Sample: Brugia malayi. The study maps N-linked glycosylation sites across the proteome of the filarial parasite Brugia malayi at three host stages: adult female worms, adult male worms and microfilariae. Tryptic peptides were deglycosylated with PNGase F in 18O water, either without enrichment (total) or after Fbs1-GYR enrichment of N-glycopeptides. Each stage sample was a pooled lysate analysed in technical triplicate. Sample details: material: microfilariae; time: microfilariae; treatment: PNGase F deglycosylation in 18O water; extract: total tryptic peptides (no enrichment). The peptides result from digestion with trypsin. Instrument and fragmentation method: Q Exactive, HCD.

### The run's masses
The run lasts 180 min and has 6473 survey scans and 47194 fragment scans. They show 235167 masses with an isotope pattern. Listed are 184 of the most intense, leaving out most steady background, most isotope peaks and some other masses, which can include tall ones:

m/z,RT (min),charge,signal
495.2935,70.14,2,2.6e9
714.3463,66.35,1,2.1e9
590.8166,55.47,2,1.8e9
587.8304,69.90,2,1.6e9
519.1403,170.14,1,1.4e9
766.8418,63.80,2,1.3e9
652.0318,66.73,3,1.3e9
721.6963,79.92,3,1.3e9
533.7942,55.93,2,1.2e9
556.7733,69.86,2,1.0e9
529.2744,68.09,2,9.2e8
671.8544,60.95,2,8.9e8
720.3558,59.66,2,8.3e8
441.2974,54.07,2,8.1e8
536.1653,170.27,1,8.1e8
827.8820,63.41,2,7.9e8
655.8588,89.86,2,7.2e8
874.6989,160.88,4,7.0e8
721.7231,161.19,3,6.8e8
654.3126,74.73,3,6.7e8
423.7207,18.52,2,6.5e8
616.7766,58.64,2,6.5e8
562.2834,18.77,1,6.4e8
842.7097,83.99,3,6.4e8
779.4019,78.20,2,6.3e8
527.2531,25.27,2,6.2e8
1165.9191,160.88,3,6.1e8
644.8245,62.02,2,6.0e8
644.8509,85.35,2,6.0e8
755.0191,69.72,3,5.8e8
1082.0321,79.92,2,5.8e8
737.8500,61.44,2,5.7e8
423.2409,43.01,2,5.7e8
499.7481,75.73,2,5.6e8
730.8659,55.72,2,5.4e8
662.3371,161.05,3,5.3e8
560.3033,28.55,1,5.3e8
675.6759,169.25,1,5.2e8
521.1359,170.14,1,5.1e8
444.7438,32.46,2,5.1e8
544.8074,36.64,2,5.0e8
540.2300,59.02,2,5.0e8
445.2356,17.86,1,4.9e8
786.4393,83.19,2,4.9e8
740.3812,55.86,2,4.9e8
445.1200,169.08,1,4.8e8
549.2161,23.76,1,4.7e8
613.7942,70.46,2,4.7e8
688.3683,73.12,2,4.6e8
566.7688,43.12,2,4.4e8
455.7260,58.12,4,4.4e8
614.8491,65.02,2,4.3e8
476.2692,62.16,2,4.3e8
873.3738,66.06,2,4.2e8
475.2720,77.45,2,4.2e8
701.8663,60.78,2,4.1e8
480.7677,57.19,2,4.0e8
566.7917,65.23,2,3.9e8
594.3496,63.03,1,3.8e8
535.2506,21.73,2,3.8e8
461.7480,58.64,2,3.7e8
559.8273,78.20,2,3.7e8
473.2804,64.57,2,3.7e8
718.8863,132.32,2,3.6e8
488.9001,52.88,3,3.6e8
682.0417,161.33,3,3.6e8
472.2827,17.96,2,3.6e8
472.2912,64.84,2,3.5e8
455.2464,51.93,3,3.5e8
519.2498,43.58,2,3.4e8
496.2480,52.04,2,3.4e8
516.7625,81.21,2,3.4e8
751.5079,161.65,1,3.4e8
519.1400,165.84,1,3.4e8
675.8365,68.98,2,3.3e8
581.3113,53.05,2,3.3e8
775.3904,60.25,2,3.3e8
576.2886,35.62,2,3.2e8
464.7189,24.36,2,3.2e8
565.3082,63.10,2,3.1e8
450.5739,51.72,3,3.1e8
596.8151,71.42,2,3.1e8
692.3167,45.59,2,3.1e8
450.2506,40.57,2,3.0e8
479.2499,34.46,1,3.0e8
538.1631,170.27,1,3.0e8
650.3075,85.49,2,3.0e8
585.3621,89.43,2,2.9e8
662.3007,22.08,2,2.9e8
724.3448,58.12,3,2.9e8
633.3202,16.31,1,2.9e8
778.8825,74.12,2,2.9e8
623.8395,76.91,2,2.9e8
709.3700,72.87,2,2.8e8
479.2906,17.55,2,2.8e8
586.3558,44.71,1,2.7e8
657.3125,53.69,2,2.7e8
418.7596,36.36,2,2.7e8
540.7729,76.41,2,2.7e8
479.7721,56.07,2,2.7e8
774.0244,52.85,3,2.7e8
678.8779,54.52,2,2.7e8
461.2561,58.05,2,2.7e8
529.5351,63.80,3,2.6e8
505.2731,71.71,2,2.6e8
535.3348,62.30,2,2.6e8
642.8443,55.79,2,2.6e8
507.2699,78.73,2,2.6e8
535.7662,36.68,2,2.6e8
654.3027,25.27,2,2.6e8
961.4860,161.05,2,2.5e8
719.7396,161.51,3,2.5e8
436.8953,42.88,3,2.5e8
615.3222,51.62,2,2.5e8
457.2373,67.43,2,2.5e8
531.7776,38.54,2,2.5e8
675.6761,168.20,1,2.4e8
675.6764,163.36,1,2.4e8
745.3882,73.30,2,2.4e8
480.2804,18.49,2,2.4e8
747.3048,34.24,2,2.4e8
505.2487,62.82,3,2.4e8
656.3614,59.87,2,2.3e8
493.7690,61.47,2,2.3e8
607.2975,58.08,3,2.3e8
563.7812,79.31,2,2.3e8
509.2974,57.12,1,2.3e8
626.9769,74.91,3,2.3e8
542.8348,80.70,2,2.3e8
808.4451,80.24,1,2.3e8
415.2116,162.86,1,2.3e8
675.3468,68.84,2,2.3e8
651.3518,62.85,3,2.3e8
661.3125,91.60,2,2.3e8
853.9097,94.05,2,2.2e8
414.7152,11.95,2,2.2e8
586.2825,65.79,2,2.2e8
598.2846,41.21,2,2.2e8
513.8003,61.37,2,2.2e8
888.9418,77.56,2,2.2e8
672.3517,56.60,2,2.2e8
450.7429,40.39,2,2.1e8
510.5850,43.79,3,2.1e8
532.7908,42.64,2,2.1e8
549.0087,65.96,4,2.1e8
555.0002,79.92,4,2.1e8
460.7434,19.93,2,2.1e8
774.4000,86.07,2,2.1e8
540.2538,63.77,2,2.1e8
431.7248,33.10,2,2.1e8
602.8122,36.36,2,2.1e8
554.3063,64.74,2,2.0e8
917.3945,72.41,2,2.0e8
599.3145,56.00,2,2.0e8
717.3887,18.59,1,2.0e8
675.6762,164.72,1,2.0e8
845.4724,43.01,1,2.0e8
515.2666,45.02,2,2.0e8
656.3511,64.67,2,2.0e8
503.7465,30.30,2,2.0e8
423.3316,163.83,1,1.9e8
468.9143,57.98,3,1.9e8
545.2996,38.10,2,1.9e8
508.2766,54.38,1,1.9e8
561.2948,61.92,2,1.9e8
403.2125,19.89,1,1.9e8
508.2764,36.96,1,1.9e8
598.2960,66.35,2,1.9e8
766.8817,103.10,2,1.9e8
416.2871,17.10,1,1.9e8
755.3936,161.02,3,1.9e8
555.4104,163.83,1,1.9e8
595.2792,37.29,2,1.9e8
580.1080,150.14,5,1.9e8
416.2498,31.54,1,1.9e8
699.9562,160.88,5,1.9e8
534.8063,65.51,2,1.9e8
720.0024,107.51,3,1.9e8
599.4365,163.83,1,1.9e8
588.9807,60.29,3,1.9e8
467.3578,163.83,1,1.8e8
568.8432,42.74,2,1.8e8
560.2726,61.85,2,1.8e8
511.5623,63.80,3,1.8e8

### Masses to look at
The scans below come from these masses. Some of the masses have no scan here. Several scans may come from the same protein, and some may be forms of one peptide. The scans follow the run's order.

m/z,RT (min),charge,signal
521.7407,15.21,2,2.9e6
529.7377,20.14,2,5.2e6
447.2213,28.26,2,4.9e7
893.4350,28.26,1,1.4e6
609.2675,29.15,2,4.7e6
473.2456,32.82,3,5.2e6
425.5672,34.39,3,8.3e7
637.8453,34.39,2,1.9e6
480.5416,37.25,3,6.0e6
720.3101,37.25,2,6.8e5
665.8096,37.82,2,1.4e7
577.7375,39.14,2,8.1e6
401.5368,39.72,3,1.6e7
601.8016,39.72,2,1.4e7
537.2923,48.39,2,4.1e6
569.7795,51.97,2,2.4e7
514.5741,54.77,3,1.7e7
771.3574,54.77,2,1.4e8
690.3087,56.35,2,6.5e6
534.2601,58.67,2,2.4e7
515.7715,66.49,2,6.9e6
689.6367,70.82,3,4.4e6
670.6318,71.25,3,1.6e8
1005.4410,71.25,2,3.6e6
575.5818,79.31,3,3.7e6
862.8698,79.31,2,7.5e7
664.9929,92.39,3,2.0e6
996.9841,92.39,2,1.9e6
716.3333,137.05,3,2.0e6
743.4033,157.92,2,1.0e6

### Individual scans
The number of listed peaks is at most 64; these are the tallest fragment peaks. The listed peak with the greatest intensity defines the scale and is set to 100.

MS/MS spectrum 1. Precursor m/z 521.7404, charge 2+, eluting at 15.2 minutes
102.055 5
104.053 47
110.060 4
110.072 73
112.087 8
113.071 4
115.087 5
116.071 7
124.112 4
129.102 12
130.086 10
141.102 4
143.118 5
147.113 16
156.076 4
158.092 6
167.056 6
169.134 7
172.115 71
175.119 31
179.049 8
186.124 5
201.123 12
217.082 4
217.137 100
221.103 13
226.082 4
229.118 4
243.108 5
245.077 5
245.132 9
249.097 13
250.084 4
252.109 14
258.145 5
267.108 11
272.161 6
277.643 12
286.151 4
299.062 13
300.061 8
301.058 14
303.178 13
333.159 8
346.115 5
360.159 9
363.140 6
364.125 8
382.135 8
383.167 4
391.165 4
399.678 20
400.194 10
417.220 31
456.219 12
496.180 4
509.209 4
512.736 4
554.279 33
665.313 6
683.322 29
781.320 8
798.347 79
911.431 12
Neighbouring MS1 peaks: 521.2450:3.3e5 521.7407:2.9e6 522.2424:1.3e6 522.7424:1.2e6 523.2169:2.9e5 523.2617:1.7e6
Hits:
1. MIDEHNQR - 99%
Protein: Cathepsin L-like cysteine proteinase (Bm-CPL-2, Q8IU32)
Labelled peaks: 175.119: y1+, 303.178: y2+, 417.220: y3+, 554.279: y4+, 277.643: y4++, 683.322: y5+, 798.347: y6+, 399.678: y6++, 911.431: y7+, 456.219: y7++, 245.132: b2+, 360.159: b3+, 158.092: y1-NH3+, 286.151: y2-NH3+, 400.194: y3-NH3+, 665.313: y5-H2O+, 333.159: y5-H2O++, 781.320: y6-NH3+, 391.165: y6-NH3++, 217.137: a2+, 512.736: p-H2O++, 201.123: ID-CO internal, 217.082: DE-CO internal, 229.118: ID internal, 243.108: NQ internal, 245.077: DE internal, 249.097: EH-H2O internal, 252.109: HN internal, 267.108: EH internal, 364.125: DEH-H2O internal, 382.135: DEH internal, 496.180: DEHN internal, 509.209: EHNQ internal, 102.055: imm. E, 104.053: imm. M, 110.072: imm. H, 112.087: imm. R-NH3

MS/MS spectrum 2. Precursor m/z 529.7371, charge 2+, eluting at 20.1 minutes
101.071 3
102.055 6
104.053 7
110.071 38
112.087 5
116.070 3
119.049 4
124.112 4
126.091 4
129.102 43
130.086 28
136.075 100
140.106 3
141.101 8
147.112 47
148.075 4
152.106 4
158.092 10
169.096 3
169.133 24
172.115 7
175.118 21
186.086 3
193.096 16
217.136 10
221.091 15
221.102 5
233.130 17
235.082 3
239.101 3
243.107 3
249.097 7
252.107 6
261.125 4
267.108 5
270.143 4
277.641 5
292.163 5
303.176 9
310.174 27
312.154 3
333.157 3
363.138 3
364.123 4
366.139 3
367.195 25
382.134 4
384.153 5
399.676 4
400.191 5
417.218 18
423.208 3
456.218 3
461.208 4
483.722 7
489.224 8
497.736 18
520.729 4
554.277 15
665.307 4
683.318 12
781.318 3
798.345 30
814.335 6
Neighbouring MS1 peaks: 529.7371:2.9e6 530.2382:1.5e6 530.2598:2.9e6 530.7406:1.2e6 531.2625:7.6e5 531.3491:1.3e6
Relative to scan 1, this peptide measures about 15.99 Da heavier. Shared peaks include scan 1's y2+, y3+, y4+, y4++, y5+, y6+, y6++ and y7++. Moved by the same mass: that scan's b2+ to 261.125.
Hits:
1. M[+15.9949]IDEHNQR - 99%
Protein: Cathepsin L-like cysteine proteinase (Bm-CPL-2, Q8IU32)
Labelled peaks: 175.118: y1+, 303.176: y2+, 417.218: y3+, 554.277: y4+, 277.641: y4++, 683.318: y5+, 798.345: y6+, 399.676: y6++, 456.218: y7++, 261.125: b2+, 158.092: y1-NH3+, 400.191: y3-NH3+, 665.307: y5-H2O+, 333.157: y5-H2O++, 781.318: y6-NH3+, 312.154: b3-CH4SO+, 233.130: a2+, 497.736: p-CH4SO++, 520.729: p-H2O++, 364.123: DEH-H2O internal, 382.134: DEH internal, 101.071: imm. Q, 102.055: imm. E, 104.053: imm. M, 110.071: imm. H, 112.087: imm. R-NH3

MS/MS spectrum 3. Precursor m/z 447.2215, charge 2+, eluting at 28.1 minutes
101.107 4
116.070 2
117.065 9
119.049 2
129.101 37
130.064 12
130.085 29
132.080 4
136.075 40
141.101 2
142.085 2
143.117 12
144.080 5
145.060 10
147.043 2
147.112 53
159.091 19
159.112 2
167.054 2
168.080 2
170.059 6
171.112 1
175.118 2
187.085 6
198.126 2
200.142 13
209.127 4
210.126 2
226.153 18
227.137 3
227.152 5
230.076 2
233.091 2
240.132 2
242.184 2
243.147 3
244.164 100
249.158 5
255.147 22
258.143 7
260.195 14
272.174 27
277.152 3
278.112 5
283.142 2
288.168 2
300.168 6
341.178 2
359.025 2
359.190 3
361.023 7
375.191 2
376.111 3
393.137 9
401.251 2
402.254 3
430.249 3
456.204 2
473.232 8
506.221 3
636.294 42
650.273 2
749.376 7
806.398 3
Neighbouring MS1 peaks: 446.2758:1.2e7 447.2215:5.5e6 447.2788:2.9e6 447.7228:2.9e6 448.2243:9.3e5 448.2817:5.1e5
Hits:
1. SGIYNDPK - 99%
Protein: a variant or close relative of Cathepsin L-like cysteine proteinase (Bm-CPL-2, Q8IU32)
Labelled peaks: 147.112: y1+, 244.164: y2+, 359.190: y3+, 473.232: y4+, 636.294: y5+, 749.376: y6+, 375.191: y6++, 806.398: y7+, 145.060: b2+, 258.143: b3+, 650.273: b6+, 129.101: y1-H2O+, 130.085: y1-NH3+, 226.153: y2-H2O+, 227.137: y2-NH3+, 341.178: y3-H2O+, 456.204: y4-NH3+, 240.132: b3-H2O+, 117.065: a2+, 143.117: GI-CO internal, 171.112: GI internal, 230.076: ND internal, 249.158: IY-CO internal, 277.152: IY internal, 278.112: YN internal, 393.137: YND internal, 506.221: IYND internal, 101.107: imm. K, 136.075: imm. Y

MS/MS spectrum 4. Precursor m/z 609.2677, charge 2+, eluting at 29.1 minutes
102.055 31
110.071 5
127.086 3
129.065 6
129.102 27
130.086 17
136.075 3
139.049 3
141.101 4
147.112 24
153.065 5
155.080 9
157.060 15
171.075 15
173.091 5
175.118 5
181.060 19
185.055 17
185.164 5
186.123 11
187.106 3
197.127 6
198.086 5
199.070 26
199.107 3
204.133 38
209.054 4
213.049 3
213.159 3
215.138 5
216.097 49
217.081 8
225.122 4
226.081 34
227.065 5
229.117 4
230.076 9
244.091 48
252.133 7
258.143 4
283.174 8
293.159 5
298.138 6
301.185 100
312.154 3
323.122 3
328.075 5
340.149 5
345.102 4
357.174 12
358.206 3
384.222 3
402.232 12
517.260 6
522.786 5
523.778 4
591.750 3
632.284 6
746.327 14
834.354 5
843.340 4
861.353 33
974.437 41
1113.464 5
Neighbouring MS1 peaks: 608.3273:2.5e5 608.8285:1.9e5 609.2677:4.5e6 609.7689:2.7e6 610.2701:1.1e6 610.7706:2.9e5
Hits:
1. NELDNDDTPGK - 99%
Protein: Cathepsin L-like cysteine proteinase (Bm-CPL-2, Q8IU32)
Labelled peaks: 147.112: y1+, 204.133: y2+, 301.185: y3+, 402.232: y4+, 517.260: y5+, 632.284: y6+, 746.327: y7+, 861.353: y8+, 974.437: y9+, 244.091: b2+, 357.174: b3+, 129.102: y1-H2O+, 130.086: y1-NH3+, 186.123: y2-H2O+, 187.106: y2-NH3+, 283.174: y3-H2O+, 384.222: y4-H2O+, 843.340: y8-H2O+, 226.081: b2-H2O+, 227.065: b2-NH3+, 340.149: b3-NH3+, 216.097: a2+, 127.086: PG-CO internal, 155.080: PG internal, 199.070: DT-H2O internal, 199.107: TP internal, 217.081: DT internal, 229.117: LD internal, 230.076: DN internal, 345.102: DND internal, 102.055: imm. E

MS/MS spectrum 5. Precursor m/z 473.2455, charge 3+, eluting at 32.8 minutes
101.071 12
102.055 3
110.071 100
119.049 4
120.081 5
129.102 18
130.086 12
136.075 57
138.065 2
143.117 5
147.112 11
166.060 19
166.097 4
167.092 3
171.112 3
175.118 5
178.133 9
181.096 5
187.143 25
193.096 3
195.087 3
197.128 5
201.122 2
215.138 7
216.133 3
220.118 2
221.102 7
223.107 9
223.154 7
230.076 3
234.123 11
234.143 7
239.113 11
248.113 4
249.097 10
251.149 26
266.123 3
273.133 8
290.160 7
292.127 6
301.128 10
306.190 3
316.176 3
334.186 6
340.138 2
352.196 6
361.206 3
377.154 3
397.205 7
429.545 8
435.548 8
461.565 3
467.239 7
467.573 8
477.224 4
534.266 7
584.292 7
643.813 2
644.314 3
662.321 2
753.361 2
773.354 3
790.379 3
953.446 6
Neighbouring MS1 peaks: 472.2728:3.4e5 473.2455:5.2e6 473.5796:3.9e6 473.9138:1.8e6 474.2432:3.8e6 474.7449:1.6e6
Hits:
1. IHTLYQQHYSK - 99%
Protein: Cathepsin L-like cysteine proteinase (Bm-CPL-2, Q8IU32)
Labelled peaks: 147.112: y1+, 234.143: y2+, 397.205: y3+, 534.266: y4+, 662.321: y5+, 790.379: y6+, 953.446: y7+, 477.224: y7++, 584.292: y9++, 435.548: y10+++, 251.149: b2+, 352.196: b3+, 129.102: y1-H2O+, 130.086: y1-NH3+, 216.133: y2-H2O+, 644.314: y5-H2O+, 773.354: y6-NH3+, 643.813: y10-H2O++, 334.186: b3-H2O+, 223.154: a2+, 467.239: p-H2O+++, 187.143: TL-CO internal, 197.128: TL-H2O internal, 215.138: TL internal, 221.102: HT-H2O internal, 239.113: HT internal, 266.123: QH internal, 273.133: HY-CO internal, 292.127: YQ internal, 301.128: HY internal, 101.071: imm. Q, 110.071: imm. H, 136.075: imm. Y, 467.573: p-H2O+++ iso1

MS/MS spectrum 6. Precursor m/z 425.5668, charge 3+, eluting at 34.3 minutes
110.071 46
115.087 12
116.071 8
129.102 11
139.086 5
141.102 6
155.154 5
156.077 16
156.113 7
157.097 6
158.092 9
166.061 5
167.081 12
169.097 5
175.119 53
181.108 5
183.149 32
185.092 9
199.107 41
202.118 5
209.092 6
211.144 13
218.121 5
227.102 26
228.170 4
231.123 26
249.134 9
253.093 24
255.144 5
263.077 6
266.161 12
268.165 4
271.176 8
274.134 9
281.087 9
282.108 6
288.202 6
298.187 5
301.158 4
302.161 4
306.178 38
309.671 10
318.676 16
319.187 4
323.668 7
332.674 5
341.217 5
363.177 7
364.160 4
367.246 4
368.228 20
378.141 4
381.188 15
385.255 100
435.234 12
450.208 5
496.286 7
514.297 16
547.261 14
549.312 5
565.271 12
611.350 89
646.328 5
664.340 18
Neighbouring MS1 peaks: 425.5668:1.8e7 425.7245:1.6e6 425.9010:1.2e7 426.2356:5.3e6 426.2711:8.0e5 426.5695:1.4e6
Hits:
1. KHDPSVPEPIR - 99%
Protein: Cathepsin L-like cysteine proteinase (Bm-CPL-2, Q8IU32)
Labelled peaks: 175.119: y1+, 288.202: y2+, 385.255: y3+, 514.297: y4+, 611.350: y5+, 306.178: y5++, 266.161: b2+, 381.188: b3+, 565.271: b5+, 664.340: b6+, 332.674: b6++, 158.092: y1-NH3+, 271.176: y2-NH3+, 367.246: y3-H2O+, 368.228: y3-NH3+, 496.286: y4-H2O+, 249.134: b2-NH3+, 363.177: b3-H2O+, 364.160: b3-NH3+, 547.261: b5-H2O+, 274.134: b5-H2O++, 646.328: b6-H2O+, 323.668: b6-H2O++, 157.097: PS-CO internal, 167.081: PS-H2O internal, 183.149: PI-CO internal, 185.092: PS internal, 199.107: PE-CO internal, 209.092: PE-H2O internal, 211.144: PI internal, 227.102: PE internal, 253.093: HD internal, 110.071: imm. H

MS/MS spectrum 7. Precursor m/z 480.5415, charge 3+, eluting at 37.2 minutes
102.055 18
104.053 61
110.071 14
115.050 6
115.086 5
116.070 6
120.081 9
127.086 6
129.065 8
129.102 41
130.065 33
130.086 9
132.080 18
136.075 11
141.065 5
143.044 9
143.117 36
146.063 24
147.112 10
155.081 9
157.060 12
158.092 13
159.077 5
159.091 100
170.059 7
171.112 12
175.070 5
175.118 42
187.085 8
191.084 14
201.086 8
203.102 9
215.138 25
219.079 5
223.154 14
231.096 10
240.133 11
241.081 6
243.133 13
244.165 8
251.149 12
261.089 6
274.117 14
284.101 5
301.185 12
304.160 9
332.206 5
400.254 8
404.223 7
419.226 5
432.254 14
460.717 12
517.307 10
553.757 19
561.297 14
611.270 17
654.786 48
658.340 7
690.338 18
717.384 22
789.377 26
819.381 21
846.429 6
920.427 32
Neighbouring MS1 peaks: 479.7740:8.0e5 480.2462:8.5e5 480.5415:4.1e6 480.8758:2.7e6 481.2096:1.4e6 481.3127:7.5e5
Hits:
1. MSDWTEEEKER - 99%
Protein: Cathepsin L-like cysteine proteinase (Bm-CPL-2, Q8IU32)
Labelled peaks: 175.118: y1+, 304.160: y2+, 432.254: y3+, 561.297: y4+, 690.338: y5+, 819.381: y6+, 920.427: y7+, 460.717: y7++, 553.757: y8++, 611.270: y9++, 654.786: y10++, 219.079: b2+, 158.092: y1-NH3+, 191.084: a2+, 203.102: TE-CO internal, 231.096: TE internal, 102.055: imm. E, 104.053: imm. M, 159.091: imm. W

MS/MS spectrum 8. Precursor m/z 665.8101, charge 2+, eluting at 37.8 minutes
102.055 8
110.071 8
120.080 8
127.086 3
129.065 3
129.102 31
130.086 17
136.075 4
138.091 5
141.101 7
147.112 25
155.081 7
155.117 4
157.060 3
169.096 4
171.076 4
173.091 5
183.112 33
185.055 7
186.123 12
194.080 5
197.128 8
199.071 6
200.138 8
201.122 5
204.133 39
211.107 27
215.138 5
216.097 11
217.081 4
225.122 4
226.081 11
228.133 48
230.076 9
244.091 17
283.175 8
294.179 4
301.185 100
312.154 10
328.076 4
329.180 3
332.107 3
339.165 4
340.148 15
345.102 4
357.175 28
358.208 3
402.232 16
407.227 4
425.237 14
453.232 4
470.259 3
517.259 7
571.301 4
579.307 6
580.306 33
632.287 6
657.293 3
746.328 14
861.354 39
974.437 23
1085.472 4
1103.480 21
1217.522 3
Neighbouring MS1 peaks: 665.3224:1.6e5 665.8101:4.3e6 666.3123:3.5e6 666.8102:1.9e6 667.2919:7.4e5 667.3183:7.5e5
Compared with scan 4, this peptide measures about 113.08 Da heavier. Recurring here: scan 4's y2+, y3+, y4+, y5+, y6+, y7+, y8+ and y9+. Moved by the same mass: that scan's b2+ to 357.175 (b3+ here), b3+ to 470.259 (b4+ here).
Hits:
1. LNELDNDDTPGK - 99%
Protein: Cathepsin L-like cysteine proteinase (Bm-CPL-2, Q8IU32)
Labelled peaks: 147.112: y1+, 204.133: y2+, 301.185: y3+, 402.232: y4+, 517.259: y5+, 632.287: y6+, 746.328: y7+, 861.354: y8+, 974.437: y9+, 1103.480: y10+, 1217.522: y11+, 228.133: b2+, 357.175: b3+, 470.259: b4+, 129.102: y1-H2O+, 130.086: y1-NH3+, 186.123: y2-H2O+, 283.175: y3-H2O+, 1085.472: y10-H2O+, 211.107: b2-NH3+, 339.165: b3-H2O+, 340.148: b3-NH3+, 453.232: b4-NH3+, 200.138: a2+, 329.180: a3+, 657.293: p-NH3++, 127.086: PG-CO internal, 155.081: PG internal, 199.071: DT-H2O internal, 216.097: NE-CO internal, 217.081: DT internal, 226.081: NE-H2O internal, 230.076: DN internal, 244.091: NE internal, 332.107: DDT internal, 345.102: DND internal, 102.055: imm. E

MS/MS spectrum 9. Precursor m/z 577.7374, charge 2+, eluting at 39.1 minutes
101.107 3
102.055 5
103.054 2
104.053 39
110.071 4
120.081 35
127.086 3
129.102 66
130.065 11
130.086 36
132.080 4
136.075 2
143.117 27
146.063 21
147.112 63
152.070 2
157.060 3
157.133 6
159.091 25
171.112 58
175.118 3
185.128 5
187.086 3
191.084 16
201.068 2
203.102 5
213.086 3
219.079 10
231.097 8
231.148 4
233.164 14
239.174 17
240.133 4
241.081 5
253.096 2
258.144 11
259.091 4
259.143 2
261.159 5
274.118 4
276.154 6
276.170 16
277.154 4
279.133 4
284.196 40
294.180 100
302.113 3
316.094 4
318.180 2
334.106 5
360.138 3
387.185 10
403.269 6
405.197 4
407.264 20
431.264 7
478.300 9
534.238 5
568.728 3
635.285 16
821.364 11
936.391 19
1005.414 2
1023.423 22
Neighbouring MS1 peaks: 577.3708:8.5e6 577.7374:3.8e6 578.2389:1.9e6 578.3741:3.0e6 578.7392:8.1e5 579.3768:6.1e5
Relative to scan 7, this peptide measures about 285.14 Da lighter. Shared peaks include that scan's b2+. Moved by the same mass: that scan's y3+ to 147.112 (y1+ here), y4+ to 276.154 (y2+ here), y5+ to 405.197 (y3+ here), y6+ to 534.238 (y4+ here), y7+ to 635.285 (y5+ here).
Hits:
1. MSDWTEEEK - 99%
Protein: Cathepsin L-like cysteine proteinase (Bm-CPL-2, Q8IU32)
Labelled peaks: 147.112: y1+, 276.154: y2+, 405.197: y3+, 534.238: y4+, 635.285: y5+, 821.364: y6+, 936.391: y7+, 1023.423: y8+, 219.079: b2+, 334.106: b3+, 129.102: y1-H2O+, 130.086: y1-NH3+, 258.144: y2-H2O+, 387.185: y3-H2O+, 1005.414: y8-H2O+, 201.068: b2-H2O+, 316.094: b3-H2O+, 191.084: a2+, 568.728: p-H2O++, 360.138: TEE internal, 101.107: imm. K, 102.055: imm. E, 104.053: imm. M, 159.091: imm. W

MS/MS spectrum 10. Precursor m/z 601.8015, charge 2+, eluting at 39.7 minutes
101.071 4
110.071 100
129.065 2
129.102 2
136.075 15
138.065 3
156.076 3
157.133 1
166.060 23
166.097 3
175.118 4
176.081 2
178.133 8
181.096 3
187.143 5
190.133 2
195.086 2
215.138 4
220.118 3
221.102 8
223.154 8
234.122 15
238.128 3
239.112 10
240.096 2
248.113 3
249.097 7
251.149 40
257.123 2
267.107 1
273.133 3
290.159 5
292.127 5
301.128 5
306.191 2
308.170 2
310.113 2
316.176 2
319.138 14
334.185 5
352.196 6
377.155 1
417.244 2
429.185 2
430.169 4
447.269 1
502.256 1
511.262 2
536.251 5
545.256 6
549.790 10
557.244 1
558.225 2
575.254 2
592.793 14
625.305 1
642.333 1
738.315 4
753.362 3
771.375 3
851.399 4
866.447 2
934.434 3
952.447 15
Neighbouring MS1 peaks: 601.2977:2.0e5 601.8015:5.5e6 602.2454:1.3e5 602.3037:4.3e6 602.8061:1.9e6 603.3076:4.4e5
Compared with scan 5, this peptide measures about 215.13 Da lighter. The peaks in common include scan 5's b2+ and b3+. Moved by the same mass: scan 5's y4+ to 319.138 (y2+ here), y6+ to 575.254 (y4+ here), y7+ to 738.315 (y5+ here).
Hits:
1. IHTLYQQHY - 99%
Protein: Cathepsin L-like cysteine proteinase (Bm-CPL-2, Q8IU32)
Labelled peaks: 319.138: y2+, 575.254: y4+, 738.315: y5+, 851.399: y6+, 952.447: y7+, 545.256: y8++, 251.149: b2+, 352.196: b3+, 511.262: b8++, 301.128: y2-H2O+, 429.185: y3-H2O+, 430.169: y3-NH3+, 557.244: y4-H2O+, 558.225: y4-NH3+, 934.434: y7-H2O+, 536.251: y8-H2O++, 334.185: b3-H2O+, 447.269: b4-H2O+, 866.447: b7-H2O+, 502.256: b8-H2O++, 223.154: a2+, 592.793: p-H2O++, 187.143: TL-CO internal, 215.138: TL internal, 221.102: HT-H2O internal, 239.112: HT internal, 257.123: QQ internal, 292.127: YQ internal, 101.071: imm. Q, 110.071: imm. H, 136.075: imm. Y

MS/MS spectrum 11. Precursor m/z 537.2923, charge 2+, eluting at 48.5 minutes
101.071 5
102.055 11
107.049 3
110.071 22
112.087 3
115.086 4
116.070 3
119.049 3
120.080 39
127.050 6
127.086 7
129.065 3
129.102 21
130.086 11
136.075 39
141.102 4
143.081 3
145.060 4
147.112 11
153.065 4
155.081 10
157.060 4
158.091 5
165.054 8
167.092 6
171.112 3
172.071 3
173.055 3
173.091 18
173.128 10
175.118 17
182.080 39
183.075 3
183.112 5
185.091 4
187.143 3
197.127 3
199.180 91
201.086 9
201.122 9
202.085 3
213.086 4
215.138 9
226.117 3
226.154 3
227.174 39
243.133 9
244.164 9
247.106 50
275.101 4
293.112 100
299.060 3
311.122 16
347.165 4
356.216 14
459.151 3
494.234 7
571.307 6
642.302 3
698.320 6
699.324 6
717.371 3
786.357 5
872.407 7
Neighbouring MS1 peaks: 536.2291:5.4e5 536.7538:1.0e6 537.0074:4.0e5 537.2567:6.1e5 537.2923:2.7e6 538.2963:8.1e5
Hits: not identified

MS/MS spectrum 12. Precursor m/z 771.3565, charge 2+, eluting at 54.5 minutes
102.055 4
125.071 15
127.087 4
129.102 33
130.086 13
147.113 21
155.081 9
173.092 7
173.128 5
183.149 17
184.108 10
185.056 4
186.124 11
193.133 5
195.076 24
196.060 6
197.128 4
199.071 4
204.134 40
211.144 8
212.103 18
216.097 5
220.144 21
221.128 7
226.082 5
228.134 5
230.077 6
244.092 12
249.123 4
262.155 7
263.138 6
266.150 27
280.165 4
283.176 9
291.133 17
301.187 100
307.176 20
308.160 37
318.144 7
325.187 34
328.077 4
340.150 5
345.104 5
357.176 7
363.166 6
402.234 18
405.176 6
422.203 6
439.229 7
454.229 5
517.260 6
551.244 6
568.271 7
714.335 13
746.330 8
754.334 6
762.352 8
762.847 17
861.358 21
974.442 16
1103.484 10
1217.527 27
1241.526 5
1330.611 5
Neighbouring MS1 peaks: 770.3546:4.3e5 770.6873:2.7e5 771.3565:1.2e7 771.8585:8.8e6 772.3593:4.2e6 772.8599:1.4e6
Against scan 8, the neutral mass is about 211.09 Da heavier. Shared peaks include that scan's y3+, y4+, y5+, y7+, y8+, y9+, y10+ and y11+. Moved by the same mass: scan 8's b2+ to 439.229 (b4+ here), b3+ to 568.271 (b5+ here).
Hits:
1. NPLNELDNDDTPGK - 99%
Protein: Cathepsin L-like cysteine proteinase (Bm-CPL-2, Q8IU32)
Labelled peaks: 147.113: y1+, 204.134: y2+, 301.187: y3+, 402.234: y4+, 517.260: y5+, 746.330: y7+, 861.358: y8+, 974.442: y9+, 1103.484: y10+, 1217.527: y11+, 1330.611: y12+, 714.335: y13++, 212.103: b2+, 325.187: b3+, 439.229: b4+, 568.271: b5+, 1241.526: b11+, 129.102: y1-H2O+, 130.086: y1-NH3+, 186.124: y2-H2O+, 283.176: y3-H2O+, 195.076: b2-NH3+, 307.176: b3-H2O+, 308.160: b3-NH3+, 422.203: b4-NH3+, 551.244: b5-NH3+, 184.108: a2+, 762.352: p-H2O++, 762.847: p-NH3++, 127.087: PG-CO internal, 155.081: PG internal, 183.149: PL-CO internal, 211.144: PL internal, 216.097: NE-CO internal, 226.082: NE-H2O internal, 228.134: LN internal, 230.077: DN internal, 244.092: NE internal, 345.104: DND internal, 357.176: LNE internal, 454.229: PLNE internal, 102.055: imm. E

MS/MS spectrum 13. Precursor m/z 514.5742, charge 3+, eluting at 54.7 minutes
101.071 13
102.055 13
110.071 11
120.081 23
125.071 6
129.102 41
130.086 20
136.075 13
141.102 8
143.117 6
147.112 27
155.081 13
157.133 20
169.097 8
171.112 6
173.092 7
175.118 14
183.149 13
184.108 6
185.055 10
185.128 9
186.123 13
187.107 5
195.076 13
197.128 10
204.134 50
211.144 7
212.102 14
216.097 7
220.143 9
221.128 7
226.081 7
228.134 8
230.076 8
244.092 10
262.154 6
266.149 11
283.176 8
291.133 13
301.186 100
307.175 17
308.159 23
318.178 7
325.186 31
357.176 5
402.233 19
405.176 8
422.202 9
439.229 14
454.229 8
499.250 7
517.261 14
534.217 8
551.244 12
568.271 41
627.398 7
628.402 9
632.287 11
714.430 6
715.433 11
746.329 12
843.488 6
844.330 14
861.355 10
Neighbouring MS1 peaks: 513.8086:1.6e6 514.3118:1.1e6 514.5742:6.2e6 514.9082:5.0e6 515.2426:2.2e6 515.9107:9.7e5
The same neutral mass as scan 12, in a different charge state and at about the same time. The peaks in common include that scan's b5+, y1+, y2+, y3+, y4+, y5+, y7+ and y8+.
Hits:
1. NPLNELDNDDTPGK - 99%
Protein: Cathepsin L-like cysteine proteinase (Bm-CPL-2, Q8IU32)
Labelled peaks: 147.112: y1+, 204.134: y2+, 301.186: y3+, 402.233: y4+, 517.261: y5+, 632.287: y6+, 746.329: y7+, 861.355: y8+, 212.102: b2+, 325.186: b3+, 439.229: b4+, 568.271: b5+, 129.102: y1-H2O+, 130.086: y1-NH3+, 186.123: y2-H2O+, 187.107: y2-NH3+, 283.176: y3-H2O+, 499.250: y5-H2O+, 844.330: y8-NH3+, 195.076: b2-NH3+, 307.175: b3-H2O+, 308.159: b3-NH3+, 422.202: b4-NH3+, 551.244: b5-NH3+, 184.108: a2+, 155.081: PG internal, 183.149: PL-CO internal, 211.144: PL internal, 216.097: NE-CO internal, 226.081: NE-H2O internal, 228.134: LN internal, 230.076: DN internal, 244.092: NE internal, 357.176: LNE internal, 454.229: PLNE internal, 102.055: imm. E

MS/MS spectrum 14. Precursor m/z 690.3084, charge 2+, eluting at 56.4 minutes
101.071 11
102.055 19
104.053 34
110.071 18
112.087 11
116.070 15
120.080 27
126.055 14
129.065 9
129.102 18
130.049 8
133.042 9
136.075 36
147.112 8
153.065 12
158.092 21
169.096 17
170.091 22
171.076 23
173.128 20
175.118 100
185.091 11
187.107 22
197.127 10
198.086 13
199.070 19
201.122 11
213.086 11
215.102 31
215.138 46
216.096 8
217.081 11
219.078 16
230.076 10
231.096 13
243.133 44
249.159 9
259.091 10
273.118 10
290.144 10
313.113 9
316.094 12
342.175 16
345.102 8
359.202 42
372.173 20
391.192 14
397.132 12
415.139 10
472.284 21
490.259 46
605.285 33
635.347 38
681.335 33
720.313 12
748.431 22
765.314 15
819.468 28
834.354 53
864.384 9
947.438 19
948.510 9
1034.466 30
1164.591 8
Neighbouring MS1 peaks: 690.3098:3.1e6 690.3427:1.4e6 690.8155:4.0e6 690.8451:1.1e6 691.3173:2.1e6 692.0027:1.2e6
Hits:
1. VDMSINDDVTDR - 99%
Protein: Bm3063 (Bm3063, A0A0J9Y4R8)
Labelled peaks: 175.118: y1+, 290.144: y2+, 391.192: y3+, 490.259: y4+, 605.285: y5+, 720.313: y6+, 834.354: y7+, 947.438: y8+, 1034.466: y9+, 215.102: b2+, 158.092: y1-NH3+, 273.118: y2-NH3+, 187.107: a2+, 345.102: NDD internal, 104.053: imm. M, 112.087: imm. R-NH3
Likely also present: QSDTEAIYLPSR/2 at m/z 690.34, with 216.096: b2+, 359.202: y3+, 472.284: y4+, 635.347: y5+, 748.431: y6+, 819.468: y7+, 948.510: y8+, 1164.591: y10+

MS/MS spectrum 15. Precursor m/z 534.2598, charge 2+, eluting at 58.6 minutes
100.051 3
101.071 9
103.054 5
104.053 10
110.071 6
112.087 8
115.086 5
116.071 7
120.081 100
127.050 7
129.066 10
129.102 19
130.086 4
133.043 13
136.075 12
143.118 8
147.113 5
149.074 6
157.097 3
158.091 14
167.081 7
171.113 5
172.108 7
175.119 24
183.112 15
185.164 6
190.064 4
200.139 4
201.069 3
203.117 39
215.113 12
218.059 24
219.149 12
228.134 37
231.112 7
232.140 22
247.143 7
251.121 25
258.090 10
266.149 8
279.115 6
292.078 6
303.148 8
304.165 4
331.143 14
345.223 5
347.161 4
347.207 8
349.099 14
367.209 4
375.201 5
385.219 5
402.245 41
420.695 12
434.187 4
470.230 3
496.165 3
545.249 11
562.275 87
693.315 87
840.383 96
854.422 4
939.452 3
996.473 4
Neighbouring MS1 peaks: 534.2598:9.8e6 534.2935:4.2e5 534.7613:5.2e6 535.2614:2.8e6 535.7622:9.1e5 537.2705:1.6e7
Hits:
1. AGVFMC[+57.0215]GIGR - 99%
Protein: a variant or close relative of Cathepsin L-like cysteine proteinase (Bm-CPL-2, Q8IU32)
Labelled peaks: 175.119: y1+, 232.140: y2+, 345.223: y3+, 402.245: y4+, 562.275: y5+, 693.315: y6+, 347.161: y6++, 840.383: y7+, 420.695: y7++, 939.452: y8+, 470.230: y8++, 996.473: y9+, 129.066: b2+, 228.134: b3+, 375.201: b4+, 158.091: y1-NH3+, 215.113: y2-NH3+, 385.219: y4-NH3+, 545.249: y5-NH3+, 101.071: a2+, 200.139: a3+, 347.207: a4+, 129.102: GV-CO internal, 143.118: GI-CO internal, 157.097: GV internal, 171.113: GI internal, 190.064: C[+57.0215]G-CO internal, 218.059: C[+57.0215]G internal, 219.149: VF-CO internal, 247.143: VF internal, 251.121: FM-CO internal, 279.115: FM internal, 292.078: MC[+57.0215] internal, 304.165: GVF internal, 331.143: C[+57.0215]GI internal, 349.099: MC[+57.0215]G internal, 496.165: FMC[+57.0215]G internal, 104.053: imm. M, 112.087: imm. R-NH3, 120.081: imm. F, 133.043: imm. C(cam)

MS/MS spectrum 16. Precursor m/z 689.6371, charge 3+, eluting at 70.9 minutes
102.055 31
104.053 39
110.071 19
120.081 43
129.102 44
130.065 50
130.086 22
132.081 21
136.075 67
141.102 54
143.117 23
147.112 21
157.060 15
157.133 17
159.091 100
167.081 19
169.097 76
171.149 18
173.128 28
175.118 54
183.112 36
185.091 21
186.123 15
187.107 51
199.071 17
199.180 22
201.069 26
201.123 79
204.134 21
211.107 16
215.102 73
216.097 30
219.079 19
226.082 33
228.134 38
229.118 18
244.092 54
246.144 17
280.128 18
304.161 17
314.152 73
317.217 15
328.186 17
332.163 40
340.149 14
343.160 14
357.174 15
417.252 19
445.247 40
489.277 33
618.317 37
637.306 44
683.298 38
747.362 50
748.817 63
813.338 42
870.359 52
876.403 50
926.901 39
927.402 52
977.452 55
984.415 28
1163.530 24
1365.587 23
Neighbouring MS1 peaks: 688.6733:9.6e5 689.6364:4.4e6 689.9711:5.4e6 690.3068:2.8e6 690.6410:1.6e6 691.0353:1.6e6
Hits:
1. VDLNEMSDWTEEEK[+57.0215]ER - 90%
Protein: Cathepsin L-like cysteine proteinase (Bm-CPL-2, Q8IU32)
Labelled peaks: 175.118: y1+, 304.161: y2+, 489.277: y3+, 618.317: y4+, 747.362: y5+, 876.403: y6+, 977.452: y7+, 1163.530: y8+, 1365.587: y10+, 683.298: y10++, 748.817: y11++, 813.338: y12++, 870.359: y13++, 926.901: y14++, 984.415: y15++, 215.102: b2+, 328.186: b3+, 187.107: a2+, 343.160: DLN internal, 357.174: LNE internal, 102.055: imm. E, 104.053: imm. M, 159.091: imm. W, 927.402: y14++ iso1

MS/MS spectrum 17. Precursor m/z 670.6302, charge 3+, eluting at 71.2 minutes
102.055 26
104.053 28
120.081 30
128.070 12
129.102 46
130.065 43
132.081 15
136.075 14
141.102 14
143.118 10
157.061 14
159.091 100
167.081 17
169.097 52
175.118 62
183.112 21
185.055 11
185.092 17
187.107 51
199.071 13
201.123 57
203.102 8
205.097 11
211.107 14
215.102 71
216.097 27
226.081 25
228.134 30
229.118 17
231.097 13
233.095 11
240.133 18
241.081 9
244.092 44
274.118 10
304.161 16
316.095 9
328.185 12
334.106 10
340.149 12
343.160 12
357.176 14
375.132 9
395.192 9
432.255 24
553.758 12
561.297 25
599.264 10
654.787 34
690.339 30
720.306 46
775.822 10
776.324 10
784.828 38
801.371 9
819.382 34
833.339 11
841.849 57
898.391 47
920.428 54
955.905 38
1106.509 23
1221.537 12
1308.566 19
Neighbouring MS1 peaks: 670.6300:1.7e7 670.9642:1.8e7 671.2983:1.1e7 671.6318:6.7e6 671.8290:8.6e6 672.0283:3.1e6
Against scan 16, this peptide measures about 57.02 Da lighter. Recurring here: that scan's b2+, b3+, y1+ and y2+. Moved by the same mass: scan 16's y3+ to 432.255, y4+ to 561.297, y5+ to 690.339, y6+ to 819.382, y7+ to 920.428.
Hits:
1. VDLNEMSDWTEEEKER - 99%
Protein: Cathepsin L-like cysteine proteinase (Bm-CPL-2, Q8IU32)
Labelled peaks: 175.118: y1+, 304.161: y2+, 432.255: y3+, 561.297: y4+, 690.339: y5+, 819.382: y6+, 920.428: y7+, 1106.509: y8+, 553.758: y8++, 1221.537: y9+, 1308.566: y10+, 654.787: y10++, 720.306: y11++, 784.828: y12++, 841.849: y13++, 898.391: y14++, 599.264: y14+++, 955.905: y15++, 215.102: b2+, 328.185: b3+, 801.371: y6-H2O+, 775.822: y12-H2O++, 833.339: y13-NH3++, 187.107: a2+, 201.123: DL-CO internal, 203.102: TE-CO internal, 216.097: NE-CO internal, 226.081: NE-H2O internal, 228.134: LN internal, 229.118: DL internal, 231.097: TE internal, 244.092: NE internal, 316.095: MSD-H2O internal, 334.106: MSD internal, 343.160: DLN internal, 357.176: LNE internal, 375.132: NEM internal, 102.055: imm. E, 104.053: imm. M, 159.091: imm. W, 776.324: y12-H2O++ iso1

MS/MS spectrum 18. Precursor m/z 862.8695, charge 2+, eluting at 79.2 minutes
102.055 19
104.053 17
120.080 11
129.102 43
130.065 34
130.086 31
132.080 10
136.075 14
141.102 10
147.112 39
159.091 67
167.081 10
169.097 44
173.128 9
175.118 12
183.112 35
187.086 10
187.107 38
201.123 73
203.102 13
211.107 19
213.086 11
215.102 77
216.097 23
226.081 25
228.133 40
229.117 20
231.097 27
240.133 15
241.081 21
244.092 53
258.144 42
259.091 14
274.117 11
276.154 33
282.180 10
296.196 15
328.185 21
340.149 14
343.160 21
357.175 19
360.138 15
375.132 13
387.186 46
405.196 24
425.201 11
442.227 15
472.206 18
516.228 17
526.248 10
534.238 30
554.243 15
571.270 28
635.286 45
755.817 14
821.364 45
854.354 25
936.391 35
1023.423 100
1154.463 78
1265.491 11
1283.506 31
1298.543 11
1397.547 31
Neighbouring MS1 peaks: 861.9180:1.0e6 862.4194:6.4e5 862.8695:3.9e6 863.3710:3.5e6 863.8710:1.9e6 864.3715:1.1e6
Relative to scan 17, the neutral mass is about 285.14 Da lighter. Recurring here: scan 17's b2+ and b3+. Shifted by that mass: that scan's y3+ to 147.112 (y1+ here), y4+ to 276.154 (y2+ here), y5+ to 405.196 (y3+ here), y6+ to 534.238 (y4+ here), y7+ to 635.286 (y5+ here).
Hits:
1. VDLNEMSDWTEEEK - 99%
Protein: Cathepsin L-like cysteine proteinase (Bm-CPL-2, Q8IU32)
Labelled peaks: 147.112: y1+, 276.154: y2+, 405.196: y3+, 534.238: y4+, 635.286: y5+, 821.364: y6+, 936.391: y7+, 1023.423: y8+, 1154.463: y9+, 1283.506: y10+, 1397.547: y11+, 755.817: y12++, 215.102: b2+, 328.185: b3+, 442.227: b4+, 571.270: b5+, 129.102: y1-H2O+, 130.086: y1-NH3+, 258.144: y2-H2O+, 387.186: y3-H2O+, 516.228: y4-H2O+, 1265.491: y10-H2O+, 425.201: b4-NH3+, 554.243: b5-NH3+, 187.107: a2+, 854.354: p-NH3++, 201.123: DL-CO internal, 203.102: TE-CO internal, 213.086: TE-H2O internal, 216.097: NE-CO internal, 226.081: NE-H2O internal, 228.133: LN internal, 229.117: DL internal, 231.097: TE internal, 241.081: EE-H2O internal, 244.092: NE internal, 259.091: EE internal, 343.160: DLN internal, 357.175: LNE internal, 360.138: TEE internal, 375.132: NEM internal, 102.055: imm. E, 104.053: imm. M, 159.091: imm. W

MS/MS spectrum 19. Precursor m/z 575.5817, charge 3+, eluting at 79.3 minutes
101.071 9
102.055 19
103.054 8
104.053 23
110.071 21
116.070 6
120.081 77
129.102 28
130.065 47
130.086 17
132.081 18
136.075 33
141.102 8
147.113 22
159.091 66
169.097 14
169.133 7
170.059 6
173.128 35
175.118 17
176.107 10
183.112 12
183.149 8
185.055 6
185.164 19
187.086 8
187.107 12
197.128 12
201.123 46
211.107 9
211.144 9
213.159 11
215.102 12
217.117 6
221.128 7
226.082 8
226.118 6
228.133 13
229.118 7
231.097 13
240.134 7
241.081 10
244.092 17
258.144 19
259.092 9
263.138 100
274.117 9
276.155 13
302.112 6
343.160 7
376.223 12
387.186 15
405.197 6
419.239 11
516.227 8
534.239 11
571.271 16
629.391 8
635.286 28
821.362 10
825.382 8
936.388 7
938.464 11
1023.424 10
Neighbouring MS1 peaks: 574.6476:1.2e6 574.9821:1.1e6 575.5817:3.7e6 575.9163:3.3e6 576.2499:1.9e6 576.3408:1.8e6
Same neutral mass as scan 18, at another charge and at about the same time. Recurring here: that scan's y1+, y2+, y3+, y4+, y5+, y6+, y7+ and y8+.
Hits:
1. VDLNEMSDWTEEEK - 99%
Protein: Cathepsin L-like cysteine proteinase (Bm-CPL-2, Q8IU32)
Labelled peaks: 147.113: y1+, 276.155: y2+, 405.197: y3+, 534.239: y4+, 635.286: y5+, 821.362: y6+, 936.388: y7+, 1023.424: y8+, 215.102: b2+, 571.271: b5+, 129.102: y1-H2O+, 130.086: y1-NH3+, 258.144: y2-H2O+, 387.186: y3-H2O+, 516.227: y4-H2O+, 187.107: a2+, 343.160: DLN internal, 102.055: imm. E, 104.053: imm. M, 159.091: imm. W

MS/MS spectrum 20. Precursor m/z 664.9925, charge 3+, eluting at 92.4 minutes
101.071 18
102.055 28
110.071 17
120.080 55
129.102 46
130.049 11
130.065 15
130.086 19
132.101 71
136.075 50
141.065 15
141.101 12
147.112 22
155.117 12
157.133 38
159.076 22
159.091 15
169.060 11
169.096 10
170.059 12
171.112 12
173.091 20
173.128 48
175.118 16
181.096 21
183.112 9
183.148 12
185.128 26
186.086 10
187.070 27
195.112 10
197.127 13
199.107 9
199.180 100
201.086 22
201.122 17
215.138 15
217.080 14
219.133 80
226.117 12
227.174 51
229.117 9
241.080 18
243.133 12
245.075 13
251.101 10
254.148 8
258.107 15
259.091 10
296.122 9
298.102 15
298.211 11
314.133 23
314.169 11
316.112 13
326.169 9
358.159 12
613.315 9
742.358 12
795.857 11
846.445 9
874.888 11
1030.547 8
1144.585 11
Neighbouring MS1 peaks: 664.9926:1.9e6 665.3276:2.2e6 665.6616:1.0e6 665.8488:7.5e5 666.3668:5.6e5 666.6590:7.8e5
Hits:
1. LLAEGEEPTDYKDELASL - 90%
Protein: BMA-VEM-1 (Bma-vem-1, A0A0K0JGJ7)
Labelled peaks: 132.101: y1+, 219.133: y2+, 227.174: b2+, 298.211: b3+, 613.315: b6+, 742.358: b7+, 795.857: b14++, 201.122: y2-H2O+, 874.888: y16-H2O++, 199.180: a2+, 258.107: AEG internal, 296.122: PTD-H2O internal, 298.102: EGE-H2O internal, 314.133: PTD internal, 314.169: LAE internal, 316.112: EGE internal, 358.159: DEL internal, 102.055: imm. E, 136.075: imm. Y

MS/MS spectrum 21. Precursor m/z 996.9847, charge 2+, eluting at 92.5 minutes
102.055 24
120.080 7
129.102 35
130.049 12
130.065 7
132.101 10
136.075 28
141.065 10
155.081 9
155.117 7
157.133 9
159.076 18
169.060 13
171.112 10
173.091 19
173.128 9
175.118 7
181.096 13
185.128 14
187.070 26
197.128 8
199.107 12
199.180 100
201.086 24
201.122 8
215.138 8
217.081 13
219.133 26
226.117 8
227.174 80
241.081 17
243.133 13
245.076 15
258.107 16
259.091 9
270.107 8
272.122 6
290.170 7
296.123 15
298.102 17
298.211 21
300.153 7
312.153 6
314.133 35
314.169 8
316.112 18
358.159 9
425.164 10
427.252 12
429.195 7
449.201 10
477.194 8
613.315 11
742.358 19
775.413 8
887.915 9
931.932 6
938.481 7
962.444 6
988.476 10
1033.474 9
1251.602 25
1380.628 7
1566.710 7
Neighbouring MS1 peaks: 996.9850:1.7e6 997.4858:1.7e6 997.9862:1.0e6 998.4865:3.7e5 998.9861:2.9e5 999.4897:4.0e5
Same neutral mass as scan 20, at another charge and at about the same time. The peaks in common include that scan's b2+, b3+, b6+, b7+, y1+ and y2+.
Hits:
1. LLAEGEEPTDYKDELASL - 99%
Protein: BMA-VEM-1 (Bma-vem-1, A0A0K0JGJ7)
Labelled peaks: 132.101: y1+, 219.133: y2+, 290.170: y3+, 775.413: y7+, 938.481: y8+, 1251.602: y11+, 1566.710: y14+, 227.174: b2+, 298.211: b3+, 427.252: b4+, 613.315: b6+, 742.358: b7+, 887.915: b16++, 201.122: y2-H2O+, 931.932: y17-NH3++, 199.180: a2+, 988.476: p-NH3++, 141.065: AS-H2O internal, 157.133: LA-CO internal, 159.076: AS internal, 169.060: EG-H2O internal, 171.112: PT-CO internal, 173.091: AE-CO internal, 181.096: PT-H2O internal, 185.128: LA internal, 187.070: EG internal, 199.107: PT internal, 201.086: AE internal, 215.138: EL-CO internal, 217.081: TD internal, 241.081: EE-H2O internal, 243.133: EL internal, 245.076: DE internal, 258.107: AEG internal, 259.091: EE internal, 296.123: PTD-H2O internal, 298.102: EGE-H2O internal, 314.133: PTD internal, 314.169: LAE internal, 316.112: EGE internal, 358.159: DEL internal, 429.195: DELA internal, 477.194: PTDY internal, 102.055: imm. E, 136.075: imm. Y

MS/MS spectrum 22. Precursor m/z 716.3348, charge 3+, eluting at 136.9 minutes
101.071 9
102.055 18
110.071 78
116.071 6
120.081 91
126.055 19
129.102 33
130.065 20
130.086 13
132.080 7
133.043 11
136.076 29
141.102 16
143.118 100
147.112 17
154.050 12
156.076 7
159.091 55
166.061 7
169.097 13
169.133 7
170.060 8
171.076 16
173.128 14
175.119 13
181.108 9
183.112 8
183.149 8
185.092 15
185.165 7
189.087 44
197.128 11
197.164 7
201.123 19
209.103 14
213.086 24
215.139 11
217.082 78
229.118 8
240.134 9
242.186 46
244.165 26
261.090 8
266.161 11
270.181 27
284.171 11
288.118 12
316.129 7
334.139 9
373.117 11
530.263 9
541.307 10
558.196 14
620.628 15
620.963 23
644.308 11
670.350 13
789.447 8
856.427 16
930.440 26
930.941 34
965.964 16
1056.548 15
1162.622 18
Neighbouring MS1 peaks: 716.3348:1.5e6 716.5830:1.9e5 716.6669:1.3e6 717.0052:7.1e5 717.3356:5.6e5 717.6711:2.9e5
Hits:
1. SEAPDC[+57.0215]NAFVSLWESVAHK - 90%
Protein: Bm3063 (Bm3063, A0A0J9Y4R8)
Labelled peaks: 147.112: y1+, 284.171: y2+, 541.307: y5+, 670.350: y6+, 856.427: y7+, 1056.548: y9+, 930.440: y16++, 620.628: y16+++, 965.964: y17++, 644.308: y17+++, 217.082: b2+, 288.118: b3+, 129.102: y1-H2O+, 130.086: y1-NH3+, 266.161: y2-H2O+, 189.087: a2+, 373.117: PDC[+57.0215] internal, 558.196: PDC[+57.0215]NA internal, 102.055: imm. E, 110.071: imm. H, 120.081: imm. F, 133.043: imm. C(cam), 159.091: imm. W, 620.963: y16+++ iso1, 930.941: y16++ iso1

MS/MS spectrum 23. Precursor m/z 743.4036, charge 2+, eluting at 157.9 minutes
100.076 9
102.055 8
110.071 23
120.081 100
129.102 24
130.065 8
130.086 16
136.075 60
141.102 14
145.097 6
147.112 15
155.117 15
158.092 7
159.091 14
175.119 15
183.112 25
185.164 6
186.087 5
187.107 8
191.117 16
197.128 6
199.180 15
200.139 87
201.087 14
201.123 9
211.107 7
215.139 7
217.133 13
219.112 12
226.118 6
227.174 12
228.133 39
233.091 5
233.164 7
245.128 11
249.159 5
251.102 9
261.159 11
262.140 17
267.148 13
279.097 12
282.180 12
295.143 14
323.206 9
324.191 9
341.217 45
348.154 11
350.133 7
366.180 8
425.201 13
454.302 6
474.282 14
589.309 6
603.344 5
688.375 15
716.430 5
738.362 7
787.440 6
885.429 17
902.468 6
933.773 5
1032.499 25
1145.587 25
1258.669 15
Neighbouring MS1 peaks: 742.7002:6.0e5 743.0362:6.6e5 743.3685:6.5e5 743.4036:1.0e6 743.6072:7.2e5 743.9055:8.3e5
Hits:
1. NLLLFFAEIYDK - 99%
Protein: Bm9740 (Bm9740, A0A0I9N961)
Labelled peaks: 147.112: y1+, 262.140: y2+, 425.201: y3+, 738.362: y6+, 885.429: y7+, 1032.499: y8+, 1145.587: y9+, 1258.669: y10+, 228.133: b2+, 341.217: b3+, 454.302: b4+, 129.102: y1-H2O+, 130.086: y1-NH3+, 211.107: b2-NH3+, 323.206: b3-H2O+, 324.191: b3-NH3+, 200.139: a2+, 191.117: FA-CO internal, 199.180: LL-CO internal, 201.087: AE internal, 219.112: FA internal, 227.174: LL internal, 233.164: LF-CO internal, 251.102: YD-CO internal, 261.159: LF internal, 267.148: FF-CO internal, 279.097: YD internal, 295.143: FF internal, 348.154: FAE internal, 366.180: FFA internal, 102.055: imm. E, 120.081: imm. F, 136.075: imm. Y

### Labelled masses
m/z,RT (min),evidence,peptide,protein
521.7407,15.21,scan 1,MIDEHNQR,Bm-CPL-2
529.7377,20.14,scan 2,M[+15.9949]IDEHNQR,Bm-CPL-2
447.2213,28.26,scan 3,SGIYNDPK,a variant or close relative of Bm-CPL-2
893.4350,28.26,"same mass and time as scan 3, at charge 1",SGIYNDPK,a variant or close relative of Bm-CPL-2
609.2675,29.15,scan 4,NELDNDDTPGK,Bm-CPL-2
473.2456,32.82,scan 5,IHTLYQQHYSK,Bm-CPL-2
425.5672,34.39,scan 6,KHDPSVPEPIR,Bm-CPL-2
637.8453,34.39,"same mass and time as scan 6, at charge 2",KHDPSVPEPIR,Bm-CPL-2
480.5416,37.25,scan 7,MSDWTEEEKER,Bm-CPL-2
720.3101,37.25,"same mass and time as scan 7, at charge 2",MSDWTEEEKER,Bm-CPL-2
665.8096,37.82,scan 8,LNELDNDDTPGK,Bm-CPL-2
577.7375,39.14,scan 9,MSDWTEEEK,Bm-CPL-2
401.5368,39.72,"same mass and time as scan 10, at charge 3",IHTLYQQHY,Bm-CPL-2
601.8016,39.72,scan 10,IHTLYQQHY,Bm-CPL-2
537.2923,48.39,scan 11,no label,-
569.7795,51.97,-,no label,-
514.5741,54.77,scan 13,NPLNELDNDDTPGK,Bm-CPL-2
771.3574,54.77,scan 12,NPLNELDNDDTPGK,Bm-CPL-2
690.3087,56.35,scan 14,VDMSINDDVTDR,Bm3063 (A0A0J9Y4R8)
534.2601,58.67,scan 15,AGVFMC[+57.0215]GIGR,a variant or close relative of Bm-CPL-2
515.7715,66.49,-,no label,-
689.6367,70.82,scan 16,VDLNEMSDWTEEEK[+57.0215]ER,Bm-CPL-2
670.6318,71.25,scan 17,VDLNEMSDWTEEEKER,Bm-CPL-2
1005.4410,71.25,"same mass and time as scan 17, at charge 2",VDLNEMSDWTEEEKER,Bm-CPL-2
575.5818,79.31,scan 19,VDLNEMSDWTEEEK,Bm-CPL-2
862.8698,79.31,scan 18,VDLNEMSDWTEEEK,Bm-CPL-2
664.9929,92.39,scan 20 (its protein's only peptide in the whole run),LLAEGEEPTDYKDELASL,Bma-vem-1 (rests on one peptide)
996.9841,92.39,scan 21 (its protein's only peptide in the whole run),LLAEGEEPTDYKDELASL,Bma-vem-1 (rests on one peptide)
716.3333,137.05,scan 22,SEAPDC[+57.0215]NAFVSLWESVAHK,Bm3063 (A0A0J9Y4R8)
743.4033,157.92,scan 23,NLLLFFAEIYDK,Bm9740 (A0A0I9N961)

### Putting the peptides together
- Scans 1, 2, 3, 4, 5, 6, 7, 8, 9, 10, 12, 13, 15, 16, 17, 18 and 19: 13 peptides of Cathepsin L-like cysteine proteinase (Bm-CPL-2, Q8IU32) or of its close relatives.
- Scans 14 and 22: 2 peptides of Bm3063 (Bm3063, A0A0J9Y4R8). These scans cover residues 209-227 and 237-248 of its 362 residues.